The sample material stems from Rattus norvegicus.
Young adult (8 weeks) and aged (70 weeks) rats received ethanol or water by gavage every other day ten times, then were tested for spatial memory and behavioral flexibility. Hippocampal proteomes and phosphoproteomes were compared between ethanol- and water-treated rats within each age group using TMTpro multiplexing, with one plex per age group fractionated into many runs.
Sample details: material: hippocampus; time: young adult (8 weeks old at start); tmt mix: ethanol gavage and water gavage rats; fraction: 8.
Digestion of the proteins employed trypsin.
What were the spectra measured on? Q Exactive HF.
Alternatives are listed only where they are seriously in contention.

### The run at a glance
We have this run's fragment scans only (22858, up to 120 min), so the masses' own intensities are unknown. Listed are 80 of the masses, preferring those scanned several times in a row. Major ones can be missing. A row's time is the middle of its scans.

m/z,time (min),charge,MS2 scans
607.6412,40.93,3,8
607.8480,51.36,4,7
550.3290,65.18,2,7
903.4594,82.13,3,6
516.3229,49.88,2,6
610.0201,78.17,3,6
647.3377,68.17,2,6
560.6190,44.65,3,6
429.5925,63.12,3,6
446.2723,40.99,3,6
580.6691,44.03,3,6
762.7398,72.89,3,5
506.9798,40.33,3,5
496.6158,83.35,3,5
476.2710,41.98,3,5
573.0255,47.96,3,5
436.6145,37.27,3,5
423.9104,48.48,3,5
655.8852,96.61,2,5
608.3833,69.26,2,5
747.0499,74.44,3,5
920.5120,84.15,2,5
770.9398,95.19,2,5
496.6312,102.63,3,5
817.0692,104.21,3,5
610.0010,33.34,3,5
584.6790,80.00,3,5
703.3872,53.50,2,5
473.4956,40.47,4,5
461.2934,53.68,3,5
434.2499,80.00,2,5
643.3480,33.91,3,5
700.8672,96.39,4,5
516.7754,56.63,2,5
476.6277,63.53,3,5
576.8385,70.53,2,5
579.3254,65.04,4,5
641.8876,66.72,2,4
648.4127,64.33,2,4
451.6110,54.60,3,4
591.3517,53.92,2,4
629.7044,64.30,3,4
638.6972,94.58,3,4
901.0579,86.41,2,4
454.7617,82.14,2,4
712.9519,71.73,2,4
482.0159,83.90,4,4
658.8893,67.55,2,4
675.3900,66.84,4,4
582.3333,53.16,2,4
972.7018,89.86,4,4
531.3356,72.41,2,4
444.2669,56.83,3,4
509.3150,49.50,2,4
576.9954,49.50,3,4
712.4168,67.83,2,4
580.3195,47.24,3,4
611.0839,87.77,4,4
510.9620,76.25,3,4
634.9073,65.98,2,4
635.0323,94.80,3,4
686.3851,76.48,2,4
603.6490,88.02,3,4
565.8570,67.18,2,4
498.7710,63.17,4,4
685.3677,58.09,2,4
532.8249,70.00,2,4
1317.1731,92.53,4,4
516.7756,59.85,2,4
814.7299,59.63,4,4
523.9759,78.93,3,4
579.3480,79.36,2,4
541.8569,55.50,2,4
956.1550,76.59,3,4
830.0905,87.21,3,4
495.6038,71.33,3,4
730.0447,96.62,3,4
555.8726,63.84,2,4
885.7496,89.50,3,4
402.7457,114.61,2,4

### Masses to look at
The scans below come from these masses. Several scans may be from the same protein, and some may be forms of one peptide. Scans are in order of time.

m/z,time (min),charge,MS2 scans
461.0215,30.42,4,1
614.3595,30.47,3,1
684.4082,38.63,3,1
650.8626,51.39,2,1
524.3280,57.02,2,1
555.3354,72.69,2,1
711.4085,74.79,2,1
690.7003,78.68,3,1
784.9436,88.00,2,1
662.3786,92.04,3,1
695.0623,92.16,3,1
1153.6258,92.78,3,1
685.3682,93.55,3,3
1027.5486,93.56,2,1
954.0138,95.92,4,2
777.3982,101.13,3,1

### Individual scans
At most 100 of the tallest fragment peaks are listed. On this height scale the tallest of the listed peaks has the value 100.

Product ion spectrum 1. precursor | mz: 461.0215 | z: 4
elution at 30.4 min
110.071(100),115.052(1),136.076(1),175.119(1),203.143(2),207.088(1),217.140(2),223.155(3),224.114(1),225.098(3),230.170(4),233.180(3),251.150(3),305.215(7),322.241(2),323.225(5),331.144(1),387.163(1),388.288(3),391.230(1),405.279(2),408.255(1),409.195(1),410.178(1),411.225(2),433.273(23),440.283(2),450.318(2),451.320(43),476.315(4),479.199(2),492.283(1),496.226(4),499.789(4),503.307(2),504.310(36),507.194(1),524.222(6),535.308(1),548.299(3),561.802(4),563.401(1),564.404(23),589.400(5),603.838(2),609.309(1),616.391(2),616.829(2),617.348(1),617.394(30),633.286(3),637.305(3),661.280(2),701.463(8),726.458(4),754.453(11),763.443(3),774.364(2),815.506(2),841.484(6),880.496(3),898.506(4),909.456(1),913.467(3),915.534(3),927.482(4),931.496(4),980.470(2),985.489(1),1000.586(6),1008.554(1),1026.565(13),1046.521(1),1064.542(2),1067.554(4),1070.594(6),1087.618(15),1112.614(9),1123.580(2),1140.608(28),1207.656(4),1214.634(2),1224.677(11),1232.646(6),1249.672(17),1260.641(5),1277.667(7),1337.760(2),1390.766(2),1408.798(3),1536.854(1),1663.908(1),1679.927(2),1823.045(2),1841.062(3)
Fragment matches: 110.071 imm H, 451.320 y1, 504.310 b2, 617.394 b3, 1140.608 b8, 564.404 y2, 433.273 b1, 1249.672 a9, 1087.618 y7, 1026.565 b7, 754.453 b4, 1224.677 y8, 1112.614 a8, 701.463 y3, 305.215 whole tag, 1277.667 b9, 1070.594 y7-NH3, 1000.586 y6, 841.484 b5, 589.400 a3, 1260.641 b9-NH3, 476.315 a2, 1207.656 y8-NH3, 898.506 b6, 726.458 a4, 561.802 b8-H2O++, 251.150 int(LH), 880.496 b6-H2O, 223.155 int(LH-CO), 225.098 int(HS), 1841.062 precursor, 1408.798 y10, 603.838 y8-H2O++, 1123.580 b8-NH3, 815.506 y4, 405.279 a1, 1337.760 y9, 387.163 int(SGQN), 410.178 int(HSGQ), 1008.554 b7-H2O, 492.283 y6-NH3++, 535.308 y7-H2O++, 408.255 y4++, 207.088 int(HS-H2O)
Possible sequences:
- [TMTpro]-QALHSGQNHLK[TMTpro] 99%
Source protein: Delta-1-pyrroline-5-carboxylate synthase (Aldh18a1, A0A8I6AAN3)

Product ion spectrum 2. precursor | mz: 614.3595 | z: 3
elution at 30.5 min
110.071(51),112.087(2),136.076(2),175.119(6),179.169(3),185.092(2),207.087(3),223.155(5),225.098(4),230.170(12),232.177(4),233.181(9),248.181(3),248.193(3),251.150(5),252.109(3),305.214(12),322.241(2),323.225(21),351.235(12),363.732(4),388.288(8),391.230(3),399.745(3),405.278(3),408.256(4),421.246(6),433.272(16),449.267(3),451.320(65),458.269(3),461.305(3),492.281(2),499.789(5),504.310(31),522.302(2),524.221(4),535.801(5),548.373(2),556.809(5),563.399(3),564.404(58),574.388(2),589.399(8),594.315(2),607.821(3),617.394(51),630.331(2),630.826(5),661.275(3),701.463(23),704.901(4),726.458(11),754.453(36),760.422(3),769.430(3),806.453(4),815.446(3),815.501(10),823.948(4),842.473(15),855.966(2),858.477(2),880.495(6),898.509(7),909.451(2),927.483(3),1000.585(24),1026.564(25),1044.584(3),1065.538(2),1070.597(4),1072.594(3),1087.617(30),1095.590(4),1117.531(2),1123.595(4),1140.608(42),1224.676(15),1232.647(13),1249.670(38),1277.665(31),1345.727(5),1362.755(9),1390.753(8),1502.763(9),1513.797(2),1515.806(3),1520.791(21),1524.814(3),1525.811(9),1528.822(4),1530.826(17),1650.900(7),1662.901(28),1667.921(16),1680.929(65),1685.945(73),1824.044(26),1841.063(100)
Same neutral mass as scan 1, in a different charge state and at about the same time. Shared peaks include scan 1's y1, y2, y3, y4, y4++, y6, y7 and y8.
Fragment matches: 1841.063 precursor, 451.320 y1, 564.404 y2, 110.071 imm H, 617.394 b3, 1140.608 b8, 1249.670 a9, 754.453 b4, 1277.665 b9, 504.310 b2, 1087.617 y7, 1026.564 b7, 1000.585 y6, 701.463 y3, 433.272 b1, 1224.676 y8, 305.214 whole tag, 351.235 y3++, 726.458 a4, 815.501 y4, 1362.755 a10, 1390.753 b10, 589.399 a3, 898.509 b6, 421.246 b5++, 880.495 b6-H2O, 535.801 y7-NH3++, 630.826 b9-NH3++, 223.155 int(LH-CO), 251.150 int(LH), 1070.597 y7-NH3, 704.901 y10++, 225.098 int(HS), 408.256 y4++, 405.278 a1, 207.087 int(HS-H2O), 399.745 y4-NH3++, 252.109 int(NH), 492.281 y6-NH3++, 630.331 b9-H2O++
Possible sequences:
- [TMTpro]-QALHSGQNHLK[TMTpro] 99%
Source protein: Delta-1-pyrroline-5-carboxylate synthase (Aldh18a1, A0A8I6AAN3)

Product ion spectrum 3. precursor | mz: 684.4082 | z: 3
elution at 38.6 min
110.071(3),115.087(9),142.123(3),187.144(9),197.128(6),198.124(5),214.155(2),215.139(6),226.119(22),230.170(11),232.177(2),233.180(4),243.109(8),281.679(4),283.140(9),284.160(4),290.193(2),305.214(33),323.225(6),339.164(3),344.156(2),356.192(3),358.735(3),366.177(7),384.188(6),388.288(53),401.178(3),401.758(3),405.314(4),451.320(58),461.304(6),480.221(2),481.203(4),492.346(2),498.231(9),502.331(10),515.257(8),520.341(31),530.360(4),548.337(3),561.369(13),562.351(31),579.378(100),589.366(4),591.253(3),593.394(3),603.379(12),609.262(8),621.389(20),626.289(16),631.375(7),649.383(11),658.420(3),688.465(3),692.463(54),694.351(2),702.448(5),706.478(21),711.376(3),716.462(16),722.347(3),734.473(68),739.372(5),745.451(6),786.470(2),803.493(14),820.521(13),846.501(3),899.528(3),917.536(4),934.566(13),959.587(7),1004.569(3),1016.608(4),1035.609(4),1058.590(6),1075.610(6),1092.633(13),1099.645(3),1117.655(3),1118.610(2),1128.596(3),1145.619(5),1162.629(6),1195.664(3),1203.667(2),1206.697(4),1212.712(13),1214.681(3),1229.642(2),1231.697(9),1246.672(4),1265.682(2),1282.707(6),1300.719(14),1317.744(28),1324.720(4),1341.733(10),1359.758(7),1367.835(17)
Fragment matches: 579.378 y2, 734.473 b4, 451.320 y1, 692.463 y3, 305.214 whole tag, 562.351 y2-NH3, 520.341 int(SK[TMTpro]), 1317.744 y9, 226.119 int(PQ), 706.478 a4, 621.389 int(TSK[TMTpro]), 716.462 b4-H2O, 626.289 int(PQGTNQ), 1300.719 y9-NH3, 803.493 y4-NH3, 820.521 y4, 561.369 y2-H2O, 1092.633 y7, 934.566 y5, 603.379 int(TSK[TMTpro]-H2O), 1341.733 b10-H2O, 502.331 int(SK[TMTpro]-H2O), 1231.697 b9, 187.144 a2, 283.140 int(PQG), 498.231 int(PQGTN), 243.109 int(NQ), 959.587 b6, 1359.758 b10, 384.188 int(PQGT), 215.139 b2, 197.128 b2-H2O, 745.451 int(SK[TMTpro]PQ), 1075.610 y7-NH3, 198.124 int(PQ-CO), 284.160 b3-H2O, 1035.609 y6, 917.536 y5-NH3, 530.360 int(K[TMTpro]P), 281.679 y2-NH3++, 1016.608 b7, 356.192 int(NQI), 401.178 int(QGTN), 1099.645 b8-H2O, 358.735 b4-H2O++, 1214.681 b9-NH3, 1117.655 b8, 658.420 int(K[TMTpro]PQ), 492.346 int(SK[TMTpro]-CO), 344.156 int(TNQ), 1203.667 y8-NH3, 290.193 y2++
Possible sequences:
- ITSK[TMTpro]PQGTNQIQK[TMTpro] 99%
Source protein: Splicing factor, arginine/serine-rich 14 (Predicted) (Sugp2, A6KA71)

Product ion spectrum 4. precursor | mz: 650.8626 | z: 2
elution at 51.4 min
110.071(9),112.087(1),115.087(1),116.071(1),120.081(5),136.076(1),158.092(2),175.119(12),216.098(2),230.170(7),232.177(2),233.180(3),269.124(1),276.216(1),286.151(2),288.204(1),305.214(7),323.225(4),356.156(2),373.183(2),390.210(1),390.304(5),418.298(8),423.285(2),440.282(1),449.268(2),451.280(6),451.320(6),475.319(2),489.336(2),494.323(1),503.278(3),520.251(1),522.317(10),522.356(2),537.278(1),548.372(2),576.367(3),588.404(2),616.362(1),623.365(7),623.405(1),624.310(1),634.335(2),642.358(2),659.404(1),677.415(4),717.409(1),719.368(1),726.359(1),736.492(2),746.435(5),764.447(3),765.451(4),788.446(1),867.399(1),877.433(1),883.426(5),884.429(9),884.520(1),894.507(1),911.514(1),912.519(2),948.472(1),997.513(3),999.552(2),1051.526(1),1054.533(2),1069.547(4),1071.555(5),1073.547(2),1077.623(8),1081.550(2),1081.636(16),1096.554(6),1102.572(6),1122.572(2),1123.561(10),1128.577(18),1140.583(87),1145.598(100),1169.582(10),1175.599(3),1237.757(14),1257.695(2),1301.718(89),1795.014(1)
Fragment matches: 175.119 y1, 418.298 b1, 305.214 whole tag, 883.426 y8, 390.304 a1, 120.081 imm F, 746.435 b5-H2O, 677.415 b4, 764.447 b5, 576.367 b3, 373.183 y3-NH3, 158.092 y1-NH3, 475.319 b2, 286.151 y2-NH3, 548.372 a3, 112.087 imm R-NH3, 624.310 y5, 659.404 b4-H2O, 390.210 y3, 537.278 y4, 520.251 y4-NH3, 911.514 b6
Possible sequences:
- [TMTpro]-IGTTSFSQR 90%
Source protein: LIM domain 7 (Lmo7, A0ABK0LP56)

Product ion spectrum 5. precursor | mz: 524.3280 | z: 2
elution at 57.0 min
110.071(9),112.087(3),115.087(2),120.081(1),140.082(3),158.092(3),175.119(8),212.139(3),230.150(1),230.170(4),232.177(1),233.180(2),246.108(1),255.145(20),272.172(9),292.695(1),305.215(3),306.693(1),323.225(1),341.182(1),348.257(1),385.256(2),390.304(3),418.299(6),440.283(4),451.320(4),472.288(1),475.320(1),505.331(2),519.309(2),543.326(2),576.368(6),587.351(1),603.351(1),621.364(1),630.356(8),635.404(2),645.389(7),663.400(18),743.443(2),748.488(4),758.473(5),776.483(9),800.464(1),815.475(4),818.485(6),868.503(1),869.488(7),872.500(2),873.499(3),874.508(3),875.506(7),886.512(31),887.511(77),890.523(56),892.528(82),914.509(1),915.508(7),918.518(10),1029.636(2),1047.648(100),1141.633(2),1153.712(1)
Fragment matches: 1047.648 precursor, 255.145 y2-NH3, 663.400 b4, 776.483 b5, 272.172 y2, 630.356 y6, 175.119 y1, 645.389 b4-H2O, 418.299 b1, 576.368 b3, 758.473 b5-H2O, 748.488 a5, 305.215 whole tag, 390.304 a1, 158.092 y1-NH3, 112.087 imm R-NH3, 505.331 b2, 385.256 y3, 635.404 a4, 543.326 y5, 472.288 y4
Possible sequences:
- [TMTpro]-ISASLPR 99%
Source protein: LIM domain 7 (Lmo7, A0ABK0LP56)

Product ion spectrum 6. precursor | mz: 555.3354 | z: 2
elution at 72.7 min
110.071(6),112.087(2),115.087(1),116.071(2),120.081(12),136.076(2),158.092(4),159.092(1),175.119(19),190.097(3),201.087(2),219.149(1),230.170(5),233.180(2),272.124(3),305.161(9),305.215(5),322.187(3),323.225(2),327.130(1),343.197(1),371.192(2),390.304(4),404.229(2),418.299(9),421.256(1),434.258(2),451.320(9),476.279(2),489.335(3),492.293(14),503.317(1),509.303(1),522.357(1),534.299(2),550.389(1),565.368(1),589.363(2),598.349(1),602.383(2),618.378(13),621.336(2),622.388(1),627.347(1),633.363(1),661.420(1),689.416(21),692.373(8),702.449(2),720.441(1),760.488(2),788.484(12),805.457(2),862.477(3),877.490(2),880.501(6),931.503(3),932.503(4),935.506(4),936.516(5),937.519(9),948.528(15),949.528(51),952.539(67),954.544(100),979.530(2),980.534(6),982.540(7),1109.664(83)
Fragment matches: 1109.664 precursor, 689.416 b4, 175.119 y1, 492.293 y4, 618.378 b3, 120.081 imm F, 788.484 b5, 305.161 y2-NH3, 418.299 b1, 692.373 y6, 305.215 whole tag, 158.092 y1-NH3, 390.304 a1, 489.335 b2, 272.124 int(AEA), 322.187 y2, 760.488 a5, 404.229 y3-NH3, 371.192 int(AEAV), 112.087 imm R-NH3, 621.336 y5, 421.256 y3, 661.420 a4
Possible sequences:
- [TMTpro]-IAEAVFR 99%
Source protein: Low molecular weight phosphotyrosine protein phosphatase (Acp1, P41498)

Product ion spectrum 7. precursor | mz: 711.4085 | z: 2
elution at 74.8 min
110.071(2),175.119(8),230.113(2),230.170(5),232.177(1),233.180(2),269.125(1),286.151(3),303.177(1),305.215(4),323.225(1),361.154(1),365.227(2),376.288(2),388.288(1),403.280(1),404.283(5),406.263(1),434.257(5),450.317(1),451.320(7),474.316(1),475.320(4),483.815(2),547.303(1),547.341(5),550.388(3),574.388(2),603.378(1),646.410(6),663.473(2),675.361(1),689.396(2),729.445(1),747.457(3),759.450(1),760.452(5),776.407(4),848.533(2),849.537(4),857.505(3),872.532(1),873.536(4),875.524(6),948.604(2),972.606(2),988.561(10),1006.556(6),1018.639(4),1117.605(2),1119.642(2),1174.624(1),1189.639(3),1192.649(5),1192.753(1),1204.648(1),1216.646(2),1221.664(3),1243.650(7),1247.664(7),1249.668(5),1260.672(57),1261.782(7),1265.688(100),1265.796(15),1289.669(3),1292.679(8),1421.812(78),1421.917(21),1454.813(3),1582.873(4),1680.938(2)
Fragment matches: 1421.812 precursor, 988.561 y8, 175.119 y1, 646.410 b3, 1006.556 b6, 434.257 b1, 547.341 b2, 776.407 y6, 305.215 whole tag, 286.151 y2-NH3, 747.457 b4, 857.505 b5-H2O, 1119.642 b7, 675.361 y5, 547.303 y4, 729.445 b4-H2O, 303.177 y2, 406.263 a1
Possible sequences:
- [TMTpro]-ELVTQMIQR 90%
Source protein: Phosphoinositide 3-kinase regulatory subunit 4 (Pik3r4, P0C0R5)

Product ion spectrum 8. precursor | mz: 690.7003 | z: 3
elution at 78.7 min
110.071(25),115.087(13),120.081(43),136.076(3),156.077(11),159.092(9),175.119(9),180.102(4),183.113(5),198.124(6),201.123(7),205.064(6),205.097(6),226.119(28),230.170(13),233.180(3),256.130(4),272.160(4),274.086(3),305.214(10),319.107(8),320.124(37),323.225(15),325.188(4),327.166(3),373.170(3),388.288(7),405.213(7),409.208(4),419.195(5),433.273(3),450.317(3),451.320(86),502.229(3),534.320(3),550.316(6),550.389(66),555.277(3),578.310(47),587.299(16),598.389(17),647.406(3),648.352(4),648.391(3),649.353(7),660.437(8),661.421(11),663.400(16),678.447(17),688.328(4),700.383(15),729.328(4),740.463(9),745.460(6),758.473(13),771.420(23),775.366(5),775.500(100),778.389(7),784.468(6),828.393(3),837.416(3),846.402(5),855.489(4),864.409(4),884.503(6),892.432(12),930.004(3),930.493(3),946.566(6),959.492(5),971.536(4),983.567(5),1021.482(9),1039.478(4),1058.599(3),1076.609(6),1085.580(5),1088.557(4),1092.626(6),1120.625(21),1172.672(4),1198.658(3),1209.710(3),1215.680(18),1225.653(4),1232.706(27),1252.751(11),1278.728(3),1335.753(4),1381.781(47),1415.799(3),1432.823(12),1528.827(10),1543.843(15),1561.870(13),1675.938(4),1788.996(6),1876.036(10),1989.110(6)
Fragment matches: 775.500 y4, 451.320 y1, 550.389 y2, 120.081 imm F, 320.124 b3, 678.447 y3, 758.473 y4-NH3, 661.421 y3-NH3, 305.214 whole tag, 660.437 y3-H2O, 319.107 int(M[Oxidation]GN), 946.566 y6, 205.097 b2, 959.492 b10-H2O, 775.366 b8-H2O, 419.195 int(SAIM[Oxidation]), 846.402 b9-H2O, 325.188 int(PQV), 688.328 b7-H2O, 272.160 int(SAI), 864.409 b9, 502.229 b5-H2O, 373.170 int(GDLS)
Possible sequences:
- FGDLSSVSAIM[Oxidation]GNPQVK[TMTpro] 99%
Source protein: Zero beta-globin (Q63011)

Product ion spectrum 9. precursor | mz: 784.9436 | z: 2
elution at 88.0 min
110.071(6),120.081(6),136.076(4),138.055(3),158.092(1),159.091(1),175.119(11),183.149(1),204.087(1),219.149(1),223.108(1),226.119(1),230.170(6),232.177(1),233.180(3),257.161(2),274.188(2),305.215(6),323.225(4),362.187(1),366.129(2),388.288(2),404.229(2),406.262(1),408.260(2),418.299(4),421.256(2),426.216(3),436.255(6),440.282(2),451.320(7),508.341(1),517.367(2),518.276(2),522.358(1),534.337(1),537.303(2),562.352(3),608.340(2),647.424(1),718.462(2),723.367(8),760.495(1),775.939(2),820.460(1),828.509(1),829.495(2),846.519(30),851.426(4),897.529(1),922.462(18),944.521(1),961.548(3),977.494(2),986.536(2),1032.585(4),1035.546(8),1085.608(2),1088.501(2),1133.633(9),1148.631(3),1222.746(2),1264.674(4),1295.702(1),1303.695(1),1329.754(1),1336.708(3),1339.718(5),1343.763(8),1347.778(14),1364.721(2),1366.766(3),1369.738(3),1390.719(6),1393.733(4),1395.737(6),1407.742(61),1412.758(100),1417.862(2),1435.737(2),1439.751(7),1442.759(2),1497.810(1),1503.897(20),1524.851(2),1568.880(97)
Fragment matches: 1568.880 precursor, 846.519 y7, 922.462 b6, 175.119 y1, 1133.633 y10, 1035.546 b7, 723.367 b4, 120.081 imm F, 305.215 whole tag, 436.255 b1, 1032.585 y9, 851.426 b5, 1148.631 b8, 961.548 y8, 608.340 b3, 408.260 a1, 537.303 b2, 421.256 y3, 775.939 precursor-H2O++, 274.188 y2, 718.462 y6, 257.161 y2-NH3, 829.495 y7-NH3, 404.229 y3-NH3, 158.092 y1-NH3, 534.337 y4, 1295.702 b9, 647.424 y5, 944.521 y8-NH3
Possible sequences:
- [TMTpro]-MTADQAIIFVR 99%
Source protein: Protein tyrosine phosphatase domain-containing protein 1 (Ptpdc1, A6J6Y8)

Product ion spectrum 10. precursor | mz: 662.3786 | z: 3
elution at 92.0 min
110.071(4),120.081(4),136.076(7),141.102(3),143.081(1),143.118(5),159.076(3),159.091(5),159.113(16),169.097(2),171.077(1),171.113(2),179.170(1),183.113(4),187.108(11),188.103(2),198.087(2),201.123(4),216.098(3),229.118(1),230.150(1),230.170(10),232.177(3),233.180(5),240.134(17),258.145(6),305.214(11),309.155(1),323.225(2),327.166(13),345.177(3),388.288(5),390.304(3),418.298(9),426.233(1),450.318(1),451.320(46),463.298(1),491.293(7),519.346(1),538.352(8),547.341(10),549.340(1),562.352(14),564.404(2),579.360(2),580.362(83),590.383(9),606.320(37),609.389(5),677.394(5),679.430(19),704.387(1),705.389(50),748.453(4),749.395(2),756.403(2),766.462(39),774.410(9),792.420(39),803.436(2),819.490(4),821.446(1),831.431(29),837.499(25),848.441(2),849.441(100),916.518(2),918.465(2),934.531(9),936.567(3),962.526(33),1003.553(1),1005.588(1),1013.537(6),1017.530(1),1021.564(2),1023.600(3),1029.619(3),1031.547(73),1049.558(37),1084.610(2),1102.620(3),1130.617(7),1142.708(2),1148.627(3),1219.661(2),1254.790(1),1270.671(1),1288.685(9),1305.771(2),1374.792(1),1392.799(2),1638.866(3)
Fragment matches: 849.441 b5, 580.362 y2, 1031.547 b7-H2O, 705.389 b3, 451.320 y1, 792.420 b4, 766.462 y4, 1049.558 b7, 606.320 b2, 962.526 b6, 831.431 b5-H2O, 837.499 y5, 679.430 y3, 240.134 int(SGI-H2O), 159.113 int(VS-CO), 562.352 y2-H2O, 305.214 whole tag, 187.108 int(VS), 774.410 b4-H2O, 934.531 a6, 1288.685 b10-H2O, 491.293 b1, 1130.617 b8-H2O, 258.145 int(SGI), 677.394 a3, 143.118 int(GI-CO), 159.091 imm W, 819.490 y5-H2O, 183.113 int(IS-H2O), 201.123 int(IS), 748.453 y4-H2O, 1023.600 y7, 345.177 int(SGIS), 1148.627 b8, 159.076 int(AS), 936.567 y6, 171.113 int(GI), 1021.564 a7, 1219.661 b9, 169.097 int(VS-H2O), 821.446 a5, 463.298 a1, 1005.588 y7-H2O, 229.118 int(VE)
Possible sequences:
- [TMTpro]-WDVSGISVASVEK[TMTpro] 99%
Source protein: LIM domain 7 (Lmo7, A0ABK0LP56)

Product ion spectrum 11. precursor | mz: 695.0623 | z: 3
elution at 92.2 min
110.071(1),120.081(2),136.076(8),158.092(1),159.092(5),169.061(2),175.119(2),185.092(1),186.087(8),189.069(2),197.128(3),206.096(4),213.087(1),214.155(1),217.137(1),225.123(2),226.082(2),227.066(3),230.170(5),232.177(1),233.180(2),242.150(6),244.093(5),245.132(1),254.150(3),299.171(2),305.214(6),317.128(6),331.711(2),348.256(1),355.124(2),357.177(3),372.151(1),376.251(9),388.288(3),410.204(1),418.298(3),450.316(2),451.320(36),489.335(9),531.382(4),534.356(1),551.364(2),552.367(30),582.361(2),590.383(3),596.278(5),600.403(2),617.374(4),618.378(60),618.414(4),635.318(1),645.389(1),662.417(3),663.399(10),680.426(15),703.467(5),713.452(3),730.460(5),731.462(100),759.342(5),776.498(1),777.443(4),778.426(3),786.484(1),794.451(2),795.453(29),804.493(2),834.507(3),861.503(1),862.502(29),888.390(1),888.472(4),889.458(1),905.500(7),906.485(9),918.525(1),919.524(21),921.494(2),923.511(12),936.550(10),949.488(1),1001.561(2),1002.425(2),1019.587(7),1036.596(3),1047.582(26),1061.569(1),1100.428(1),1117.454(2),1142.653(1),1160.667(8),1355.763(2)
Fragment matches: 731.462 b4, 618.378 b3, 451.320 y1, 552.367 y2, 795.453 y4, 862.502 b5, 1047.582 b7, 919.524 b6, 680.426 y3, 923.511 y5, 663.399 y3-NH3, 489.335 b2, 376.251 b1, 906.485 y5-NH3, 186.087 int(GQ), 1160.667 b8, 1019.587 a7, 905.500 y5-H2O, 305.214 whole tag, 317.128 int(MGQ), 242.150 int(QL), 244.093 int(QD), 703.467 a4, 777.443 y4-H2O, 1036.596 y6, 713.452 b4-H2O, 662.417 y3-H2O, 357.177 int(LQD), 590.383 a3, 834.507 a5, 778.426 y4-NH3, 189.069 int(MG), 299.171 int(GQL), 331.711 y3-H2O++, 348.256 a1, 534.356 y2-H2O, 214.155 int(QL-CO), 372.151 int(QDQ), 217.137 int(LM-CO), 245.132 int(LM), 1142.653 b8-H2O, 158.092 int(GQ-CO)
Possible sequences:
- [TMTpro]-ALELMGQLQDQTK[TMTpro] 99%
Source protein: Huntingtin-interacting protein 1-related protein (Hip1r, Q99PW9)
Likely co-fragmented peptide: [TMTpro]-LISWYDNEYGYSNR/3 at m/z 695.34, with 175.119 y1, 531.382 b2, 596.278 y5, 618.414 b3, 759.342 y6, 804.493 b4, 888.390 y7, 1002.425 y8, 1117.454 y9

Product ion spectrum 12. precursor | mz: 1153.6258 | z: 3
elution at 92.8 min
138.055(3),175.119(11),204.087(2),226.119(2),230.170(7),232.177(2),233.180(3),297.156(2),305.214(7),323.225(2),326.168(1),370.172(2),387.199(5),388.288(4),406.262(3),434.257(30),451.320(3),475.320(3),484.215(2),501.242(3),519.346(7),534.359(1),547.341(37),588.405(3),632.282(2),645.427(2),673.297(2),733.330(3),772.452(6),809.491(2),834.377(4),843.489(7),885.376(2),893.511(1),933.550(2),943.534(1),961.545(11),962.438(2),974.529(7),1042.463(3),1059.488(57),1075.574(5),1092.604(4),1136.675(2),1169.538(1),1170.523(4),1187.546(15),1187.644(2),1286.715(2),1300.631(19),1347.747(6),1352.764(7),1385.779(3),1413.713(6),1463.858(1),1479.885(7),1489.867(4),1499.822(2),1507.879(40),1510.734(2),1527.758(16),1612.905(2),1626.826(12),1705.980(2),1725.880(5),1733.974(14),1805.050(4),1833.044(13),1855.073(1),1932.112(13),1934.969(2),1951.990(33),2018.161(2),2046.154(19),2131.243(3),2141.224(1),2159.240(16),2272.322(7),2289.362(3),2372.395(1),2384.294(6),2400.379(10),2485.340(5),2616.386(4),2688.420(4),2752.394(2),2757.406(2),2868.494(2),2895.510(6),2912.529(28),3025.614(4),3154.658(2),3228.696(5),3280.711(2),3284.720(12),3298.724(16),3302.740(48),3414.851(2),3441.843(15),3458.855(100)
Fragment matches: 3458.855 precursor, 1059.488 y9, 1507.879 b8, 547.341 b2, 1951.990 y17, 434.257 b1, 2912.529 y23, 2046.154 b13, 1300.631 y11, 1527.758 y13, 2159.240 b14, 1187.546 y10, 1733.974 b10, 1833.044 b11, 1932.112 b12, 1626.826 y14, 175.119 y1, 961.545 int(PQAMTK[TMTpro]), 2400.379 b16, 843.489 b5, 2272.322 b15, 305.214 whole tag, 519.346 a2, 1479.885 a8, 974.529 b6, 1413.713 y12, 772.452 b4, 2384.294 y18, 2895.510 y23-NH3, 2485.340 y19, 1075.574 b7, 387.199 y3, 1725.880 y15, 3025.614 y24, 1805.050 a11, 1489.867 b8-H2O, 1170.523 y10-NH3, 834.377 y7, 2616.386 y20, 2131.243 a14, 733.330 y6, 1042.463 y9-NH3, 501.242 y4, 406.262 a1, 1934.969 y17-NH3, 226.119 int(PQ), 1136.675 b15++, 370.172 y3-NH3, 1705.980 a10, 2018.161 a13, 673.297 int(PQTTMN), 632.282 y5, 1510.734 y13-NH3, 962.438 y8, 297.156 int(PQA), 484.215 y4-NH3, 2372.395 a16, 534.359 int(TK[TMTpro]), 1169.538 y10-H2O, 2141.224 b14-H2O
Possible sequences:
- [TMTpro]-EIPQAMTK[TMTpro]PEVVNILQPQTTMNPDR 99%
Source protein: NOVA alternative splicing regulator 2 (Nova2, F1M4H5)

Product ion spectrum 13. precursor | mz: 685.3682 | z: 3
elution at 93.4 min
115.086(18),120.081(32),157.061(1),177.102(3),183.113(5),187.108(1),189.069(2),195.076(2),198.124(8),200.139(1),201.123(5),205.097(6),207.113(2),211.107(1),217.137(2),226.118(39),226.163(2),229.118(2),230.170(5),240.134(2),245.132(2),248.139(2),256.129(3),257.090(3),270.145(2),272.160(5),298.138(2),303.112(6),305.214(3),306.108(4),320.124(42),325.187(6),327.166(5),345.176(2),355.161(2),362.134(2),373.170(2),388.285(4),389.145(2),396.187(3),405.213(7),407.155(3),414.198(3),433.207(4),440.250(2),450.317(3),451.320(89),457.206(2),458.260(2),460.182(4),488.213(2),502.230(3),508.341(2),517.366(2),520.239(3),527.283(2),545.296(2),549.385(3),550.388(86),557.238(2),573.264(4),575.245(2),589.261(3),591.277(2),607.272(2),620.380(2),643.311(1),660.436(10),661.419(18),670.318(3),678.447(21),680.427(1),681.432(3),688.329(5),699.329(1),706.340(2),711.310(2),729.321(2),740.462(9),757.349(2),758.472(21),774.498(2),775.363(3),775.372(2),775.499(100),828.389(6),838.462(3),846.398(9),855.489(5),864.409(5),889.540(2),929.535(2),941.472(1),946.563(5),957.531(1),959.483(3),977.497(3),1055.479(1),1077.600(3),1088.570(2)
Relative to scan 8, the neutral mass is about 16.00 Da lighter. The peaks in common include that scan's b2, b3, b9, y1, y2, y3, y4 and y6.
Fragment matches: 775.499 y4, 451.320 y1, 550.388 y2, 320.124 b3, 226.118 int(PQ), 120.081 imm F, 758.472 y4-NH3, 678.447 y3, 661.419 y3-NH3, 660.436 y3-H2O, 846.398 b9-H2O, 198.124 int(PQ-CO), 405.213 a4, 325.187 int(PQV), 205.097 b2, 303.112 int(MGN), 201.123 int(LS), 864.409 b9, 272.160 int(SAI), 183.113 int(LS-H2O), 946.563 y6, 688.329 b7-H2O, 433.207 b4, 305.214 whole tag, 520.239 b5, 977.497 b10, 959.483 b10-H2O, 177.102 a2, 502.230 b5-H2O, 1077.600 y7, 775.363 b8-H2O, 589.261 b6-H2O, 706.340 b7, 373.170 int(GDLS), 607.272 b6, 889.540 y5, 217.137 int(IM-CO), 345.176 int(SVSA), 929.535 y6-NH3, 229.118 int(DL), 189.069 int(MG), 245.132 int(IM), 226.163 y1++, 187.108 int(SV)
Possible sequences:
- FGDLSSVSAIMGNPQVK[TMTpro] 99%
Source protein: Zero beta-globin (Q63011)

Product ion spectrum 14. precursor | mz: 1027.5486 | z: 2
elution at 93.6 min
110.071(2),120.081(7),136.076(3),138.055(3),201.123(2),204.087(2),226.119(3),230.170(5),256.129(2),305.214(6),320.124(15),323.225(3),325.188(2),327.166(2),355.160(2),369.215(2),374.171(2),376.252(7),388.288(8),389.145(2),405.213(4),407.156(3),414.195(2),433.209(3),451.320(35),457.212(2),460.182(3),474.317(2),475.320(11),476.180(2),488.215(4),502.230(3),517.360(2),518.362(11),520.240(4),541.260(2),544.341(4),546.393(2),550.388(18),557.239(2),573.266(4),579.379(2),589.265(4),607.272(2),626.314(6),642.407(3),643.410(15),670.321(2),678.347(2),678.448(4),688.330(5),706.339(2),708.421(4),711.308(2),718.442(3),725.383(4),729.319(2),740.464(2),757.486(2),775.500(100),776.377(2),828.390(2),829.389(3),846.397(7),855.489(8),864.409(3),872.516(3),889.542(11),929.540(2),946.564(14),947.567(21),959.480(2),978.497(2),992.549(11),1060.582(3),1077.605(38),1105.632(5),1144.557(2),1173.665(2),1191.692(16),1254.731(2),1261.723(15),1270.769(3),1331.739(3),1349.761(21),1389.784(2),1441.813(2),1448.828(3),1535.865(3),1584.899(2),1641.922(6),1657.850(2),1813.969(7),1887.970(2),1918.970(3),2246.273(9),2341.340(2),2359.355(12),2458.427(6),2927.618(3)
The same neutral mass as scan 13, in a different charge state and at about the same time. Shared peaks include that scan's b9, y1, y2, y3, y4, y5, y6 and y7.
Fragment matches: 775.500 y4, 1077.605 y7, 451.320 y1, 550.388 y2, 320.124 b3, 1261.723 y9, 946.564 y6, 889.542 y5, 846.397 b9-H2O, 120.081 imm F, 305.214 whole tag, 688.330 b7-H2O, 589.265 b6-H2O, 405.213 a4, 520.240 b5, 678.448 y3, 864.409 b9, 1331.739 y10-NH3, 433.209 b4, 226.119 int(PQ), 502.230 b5-H2O, 1060.582 y7-NH3, 872.516 y5-NH3, 929.540 y6-NH3, 607.272 b6, 757.486 y4-H2O, 706.339 b7, 201.123 int(LS), 1173.665 y8-NH3, 959.480 b10-H2O, 678.347 a7, 325.188 int(PQV)
Possible sequences:
- FGDLSSVSAIMGNPQVK[TMTpro] 99%
Source protein: Zero beta-globin (Q63011)

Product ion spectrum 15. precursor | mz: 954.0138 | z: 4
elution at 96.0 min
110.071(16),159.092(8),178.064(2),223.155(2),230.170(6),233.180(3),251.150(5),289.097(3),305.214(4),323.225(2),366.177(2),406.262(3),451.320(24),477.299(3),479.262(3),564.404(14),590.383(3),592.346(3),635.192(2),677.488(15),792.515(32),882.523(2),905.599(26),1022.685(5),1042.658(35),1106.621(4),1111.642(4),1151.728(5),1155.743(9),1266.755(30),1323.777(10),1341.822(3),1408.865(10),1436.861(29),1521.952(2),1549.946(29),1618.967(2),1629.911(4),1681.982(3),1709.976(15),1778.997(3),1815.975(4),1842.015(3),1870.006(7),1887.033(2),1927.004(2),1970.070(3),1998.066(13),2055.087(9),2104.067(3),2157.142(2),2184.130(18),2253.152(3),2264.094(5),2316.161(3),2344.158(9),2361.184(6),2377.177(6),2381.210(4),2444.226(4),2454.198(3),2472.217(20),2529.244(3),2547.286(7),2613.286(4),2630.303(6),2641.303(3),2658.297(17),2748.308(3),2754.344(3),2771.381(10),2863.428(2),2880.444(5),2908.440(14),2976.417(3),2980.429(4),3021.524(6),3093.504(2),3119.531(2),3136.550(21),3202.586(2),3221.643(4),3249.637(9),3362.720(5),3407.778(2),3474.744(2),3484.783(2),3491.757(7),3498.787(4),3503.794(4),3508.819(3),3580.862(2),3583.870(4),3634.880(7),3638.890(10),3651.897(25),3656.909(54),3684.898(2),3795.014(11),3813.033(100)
Fragment matches: 3813.033 precursor, 1042.658 y6, 792.515 y4, 1266.755 b6, 1549.946 b9, 1436.861 b8, 905.599 y5, 451.320 y1, 3136.550 b21, 2472.217 b16, 2184.130 b14, 2658.297 b17, 110.071 imm H, 677.488 y3, 1709.976 b10, 564.404 y2, 2908.440 b19, 1998.066 b12, 1408.865 a8, 1323.777 b7, 2771.381 b18, 1155.743 y7, 2055.087 b13, 3249.637 b22, 2344.158 b15, 159.092 imm W, 1870.006 b11, 2547.286 y18, 2377.177 y16, 2630.303 a17, 3021.524 b20, 2264.094 y15, 1022.685 b4, 2880.444 a19, 1151.728 b5, 3362.720 b23, 251.150 int(LH), 1815.975 y12, 3221.643 a22, 2444.226 a16, 1629.911 y10, 305.214 whole tag, 406.262 b1, 2104.067 y14, 289.097 int(C[Carbamidomethyl]Q), 590.383 b3, 2754.344 b18-NH3, 1681.982 a10, 1341.822 y8, 479.262 int(LHLD), 2454.198 b16-H2O, 2316.161 a15, 477.299 b2, 1842.015 a11, 1970.070 a12, 223.155 int(LH-CO), 3119.531 b21-NH3, 366.177 int(HLD), 1927.004 y13-NH3, 1521.952 a9, 3407.778 y23
Possible sequences:
- [TMTpro]-TALK[TMTpro]EDGILC[Carbamidomethyl]C[Carbamidomethyl]QGEC[Carbamidomethyl]QWLHLDLIK[TMTpro] 99%
Source protein: Spermidine synthase (Srm, M0RCX8)

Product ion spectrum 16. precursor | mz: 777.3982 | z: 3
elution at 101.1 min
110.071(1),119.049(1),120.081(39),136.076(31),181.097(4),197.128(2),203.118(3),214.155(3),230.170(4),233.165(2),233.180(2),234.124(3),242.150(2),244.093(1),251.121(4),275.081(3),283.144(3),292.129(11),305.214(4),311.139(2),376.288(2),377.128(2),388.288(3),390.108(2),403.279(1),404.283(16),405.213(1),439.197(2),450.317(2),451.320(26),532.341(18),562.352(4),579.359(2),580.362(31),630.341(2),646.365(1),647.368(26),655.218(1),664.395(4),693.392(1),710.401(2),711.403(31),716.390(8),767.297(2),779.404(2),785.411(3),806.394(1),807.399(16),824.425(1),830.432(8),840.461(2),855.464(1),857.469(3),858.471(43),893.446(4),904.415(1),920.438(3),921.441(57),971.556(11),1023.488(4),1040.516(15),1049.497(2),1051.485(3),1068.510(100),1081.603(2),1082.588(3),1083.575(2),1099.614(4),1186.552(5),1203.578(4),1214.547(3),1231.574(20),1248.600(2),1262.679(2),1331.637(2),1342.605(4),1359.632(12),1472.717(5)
Fragment matches: 1068.510 b6, 921.441 b5, 858.471 y4, 120.081 imm F, 711.403 y3, 136.076 imm Y, 580.362 y2, 451.320 y1, 647.368 b3, 1231.574 b7, 532.341 b2, 404.283 b1, 807.399 b4, 1040.516 a6, 1359.632 b8, 292.129 int(YQ), 971.556 y5, 1472.717 b9, 305.214 whole tag, 1342.605 b8-NH3, 562.352 y2-H2O, 1203.578 a7, 893.446 a5, 1099.614 y6, 283.144 int(FY-CO), 1214.547 b7-NH3, 214.155 int(QI-CO), 1051.485 b6-NH3, 275.081 int(C[Carbamidomethyl]N), 1082.588 y6-NH3, 779.404 a4, 242.150 int(QI), 311.139 int(FY), 630.341 b3-NH3, 390.108 int(DC[Carbamidomethyl]N), 1331.637 a8, 1081.603 y6-H2O, 840.461 y4-H2O, 1262.679 y7, 376.288 a1, 439.197 int(FYQ), 244.093 int(QD), 904.415 b5-NH3, 405.213 int(YQI), 693.392 y3-H2O
Possible sequences:
- [TMTpro]-VQDC[Carbamidomethyl]NFYQIFMEK[TMTpro] 99%
Source protein: Ubiquitin carboxyl-terminal hydrolase CYLD (Cyld, Q66H62)

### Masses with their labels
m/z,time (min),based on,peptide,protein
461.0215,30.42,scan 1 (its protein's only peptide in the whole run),[TMTpro]-QALHSGQNHLK[TMTpro],Aldh18a1 (rests on one peptide)
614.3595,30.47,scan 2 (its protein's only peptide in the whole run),[TMTpro]-QALHSGQNHLK[TMTpro],Aldh18a1 (rests on one peptide)
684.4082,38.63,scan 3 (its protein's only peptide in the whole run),ITSK[TMTpro]PQGTNQIQK[TMTpro],Sugp2 (rests on one peptide)
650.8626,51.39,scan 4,[TMTpro]-IGTTSFSQR,Lmo7
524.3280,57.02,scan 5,[TMTpro]-ISASLPR,Lmo7
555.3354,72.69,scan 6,[TMTpro]-IAEAVFR,Acp1
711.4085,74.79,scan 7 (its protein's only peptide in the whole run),[TMTpro]-ELVTQMIQR,Pik3r4 (rests on one peptide)
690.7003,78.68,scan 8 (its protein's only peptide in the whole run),FGDLSSVSAIM[Oxidation]GNPQVK[TMTpro],Zero beta-globin (Q63011) (rests on one peptide)
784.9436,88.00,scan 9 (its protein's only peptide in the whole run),[TMTpro]-MTADQAIIFVR,Ptpdc1 (rests on one peptide)
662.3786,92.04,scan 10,[TMTpro]-WDVSGISVASVEK[TMTpro],Lmo7
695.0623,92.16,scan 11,[TMTpro]-ALELMGQLQDQTK[TMTpro],Hip1r
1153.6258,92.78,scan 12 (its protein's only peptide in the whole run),[TMTpro]-EIPQAMTK[TMTpro]PEVVNILQPQTTMNPDR,Nova2 (rests on one peptide)
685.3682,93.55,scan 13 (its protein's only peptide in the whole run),FGDLSSVSAIMGNPQVK[TMTpro],Zero beta-globin (Q63011) (rests on one peptide)
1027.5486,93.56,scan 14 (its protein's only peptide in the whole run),FGDLSSVSAIMGNPQVK[TMTpro],Zero beta-globin (Q63011) (rests on one peptide)
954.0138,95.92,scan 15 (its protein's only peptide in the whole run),[TMTpro]-TALK[TMTpro]EDGILC[Carbamidomethyl]C[Carbamidomethyl]QGEC[Carbamidomethyl]QWLHLDLIK[TMTpro],Srm (rests on one peptide)
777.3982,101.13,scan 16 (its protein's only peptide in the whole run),[TMTpro]-VQDC[Carbamidomethyl]NFYQIFMEK[TMTpro],Cyld (rests on one peptide)

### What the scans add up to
- Scans 4, 5 and 10: 3 peptides of LIM domain 7 (Lmo7, A0ABK0LP56). These scans cover residues 919-925, 1088-1100 and 1497-1505 of its 1729 residues.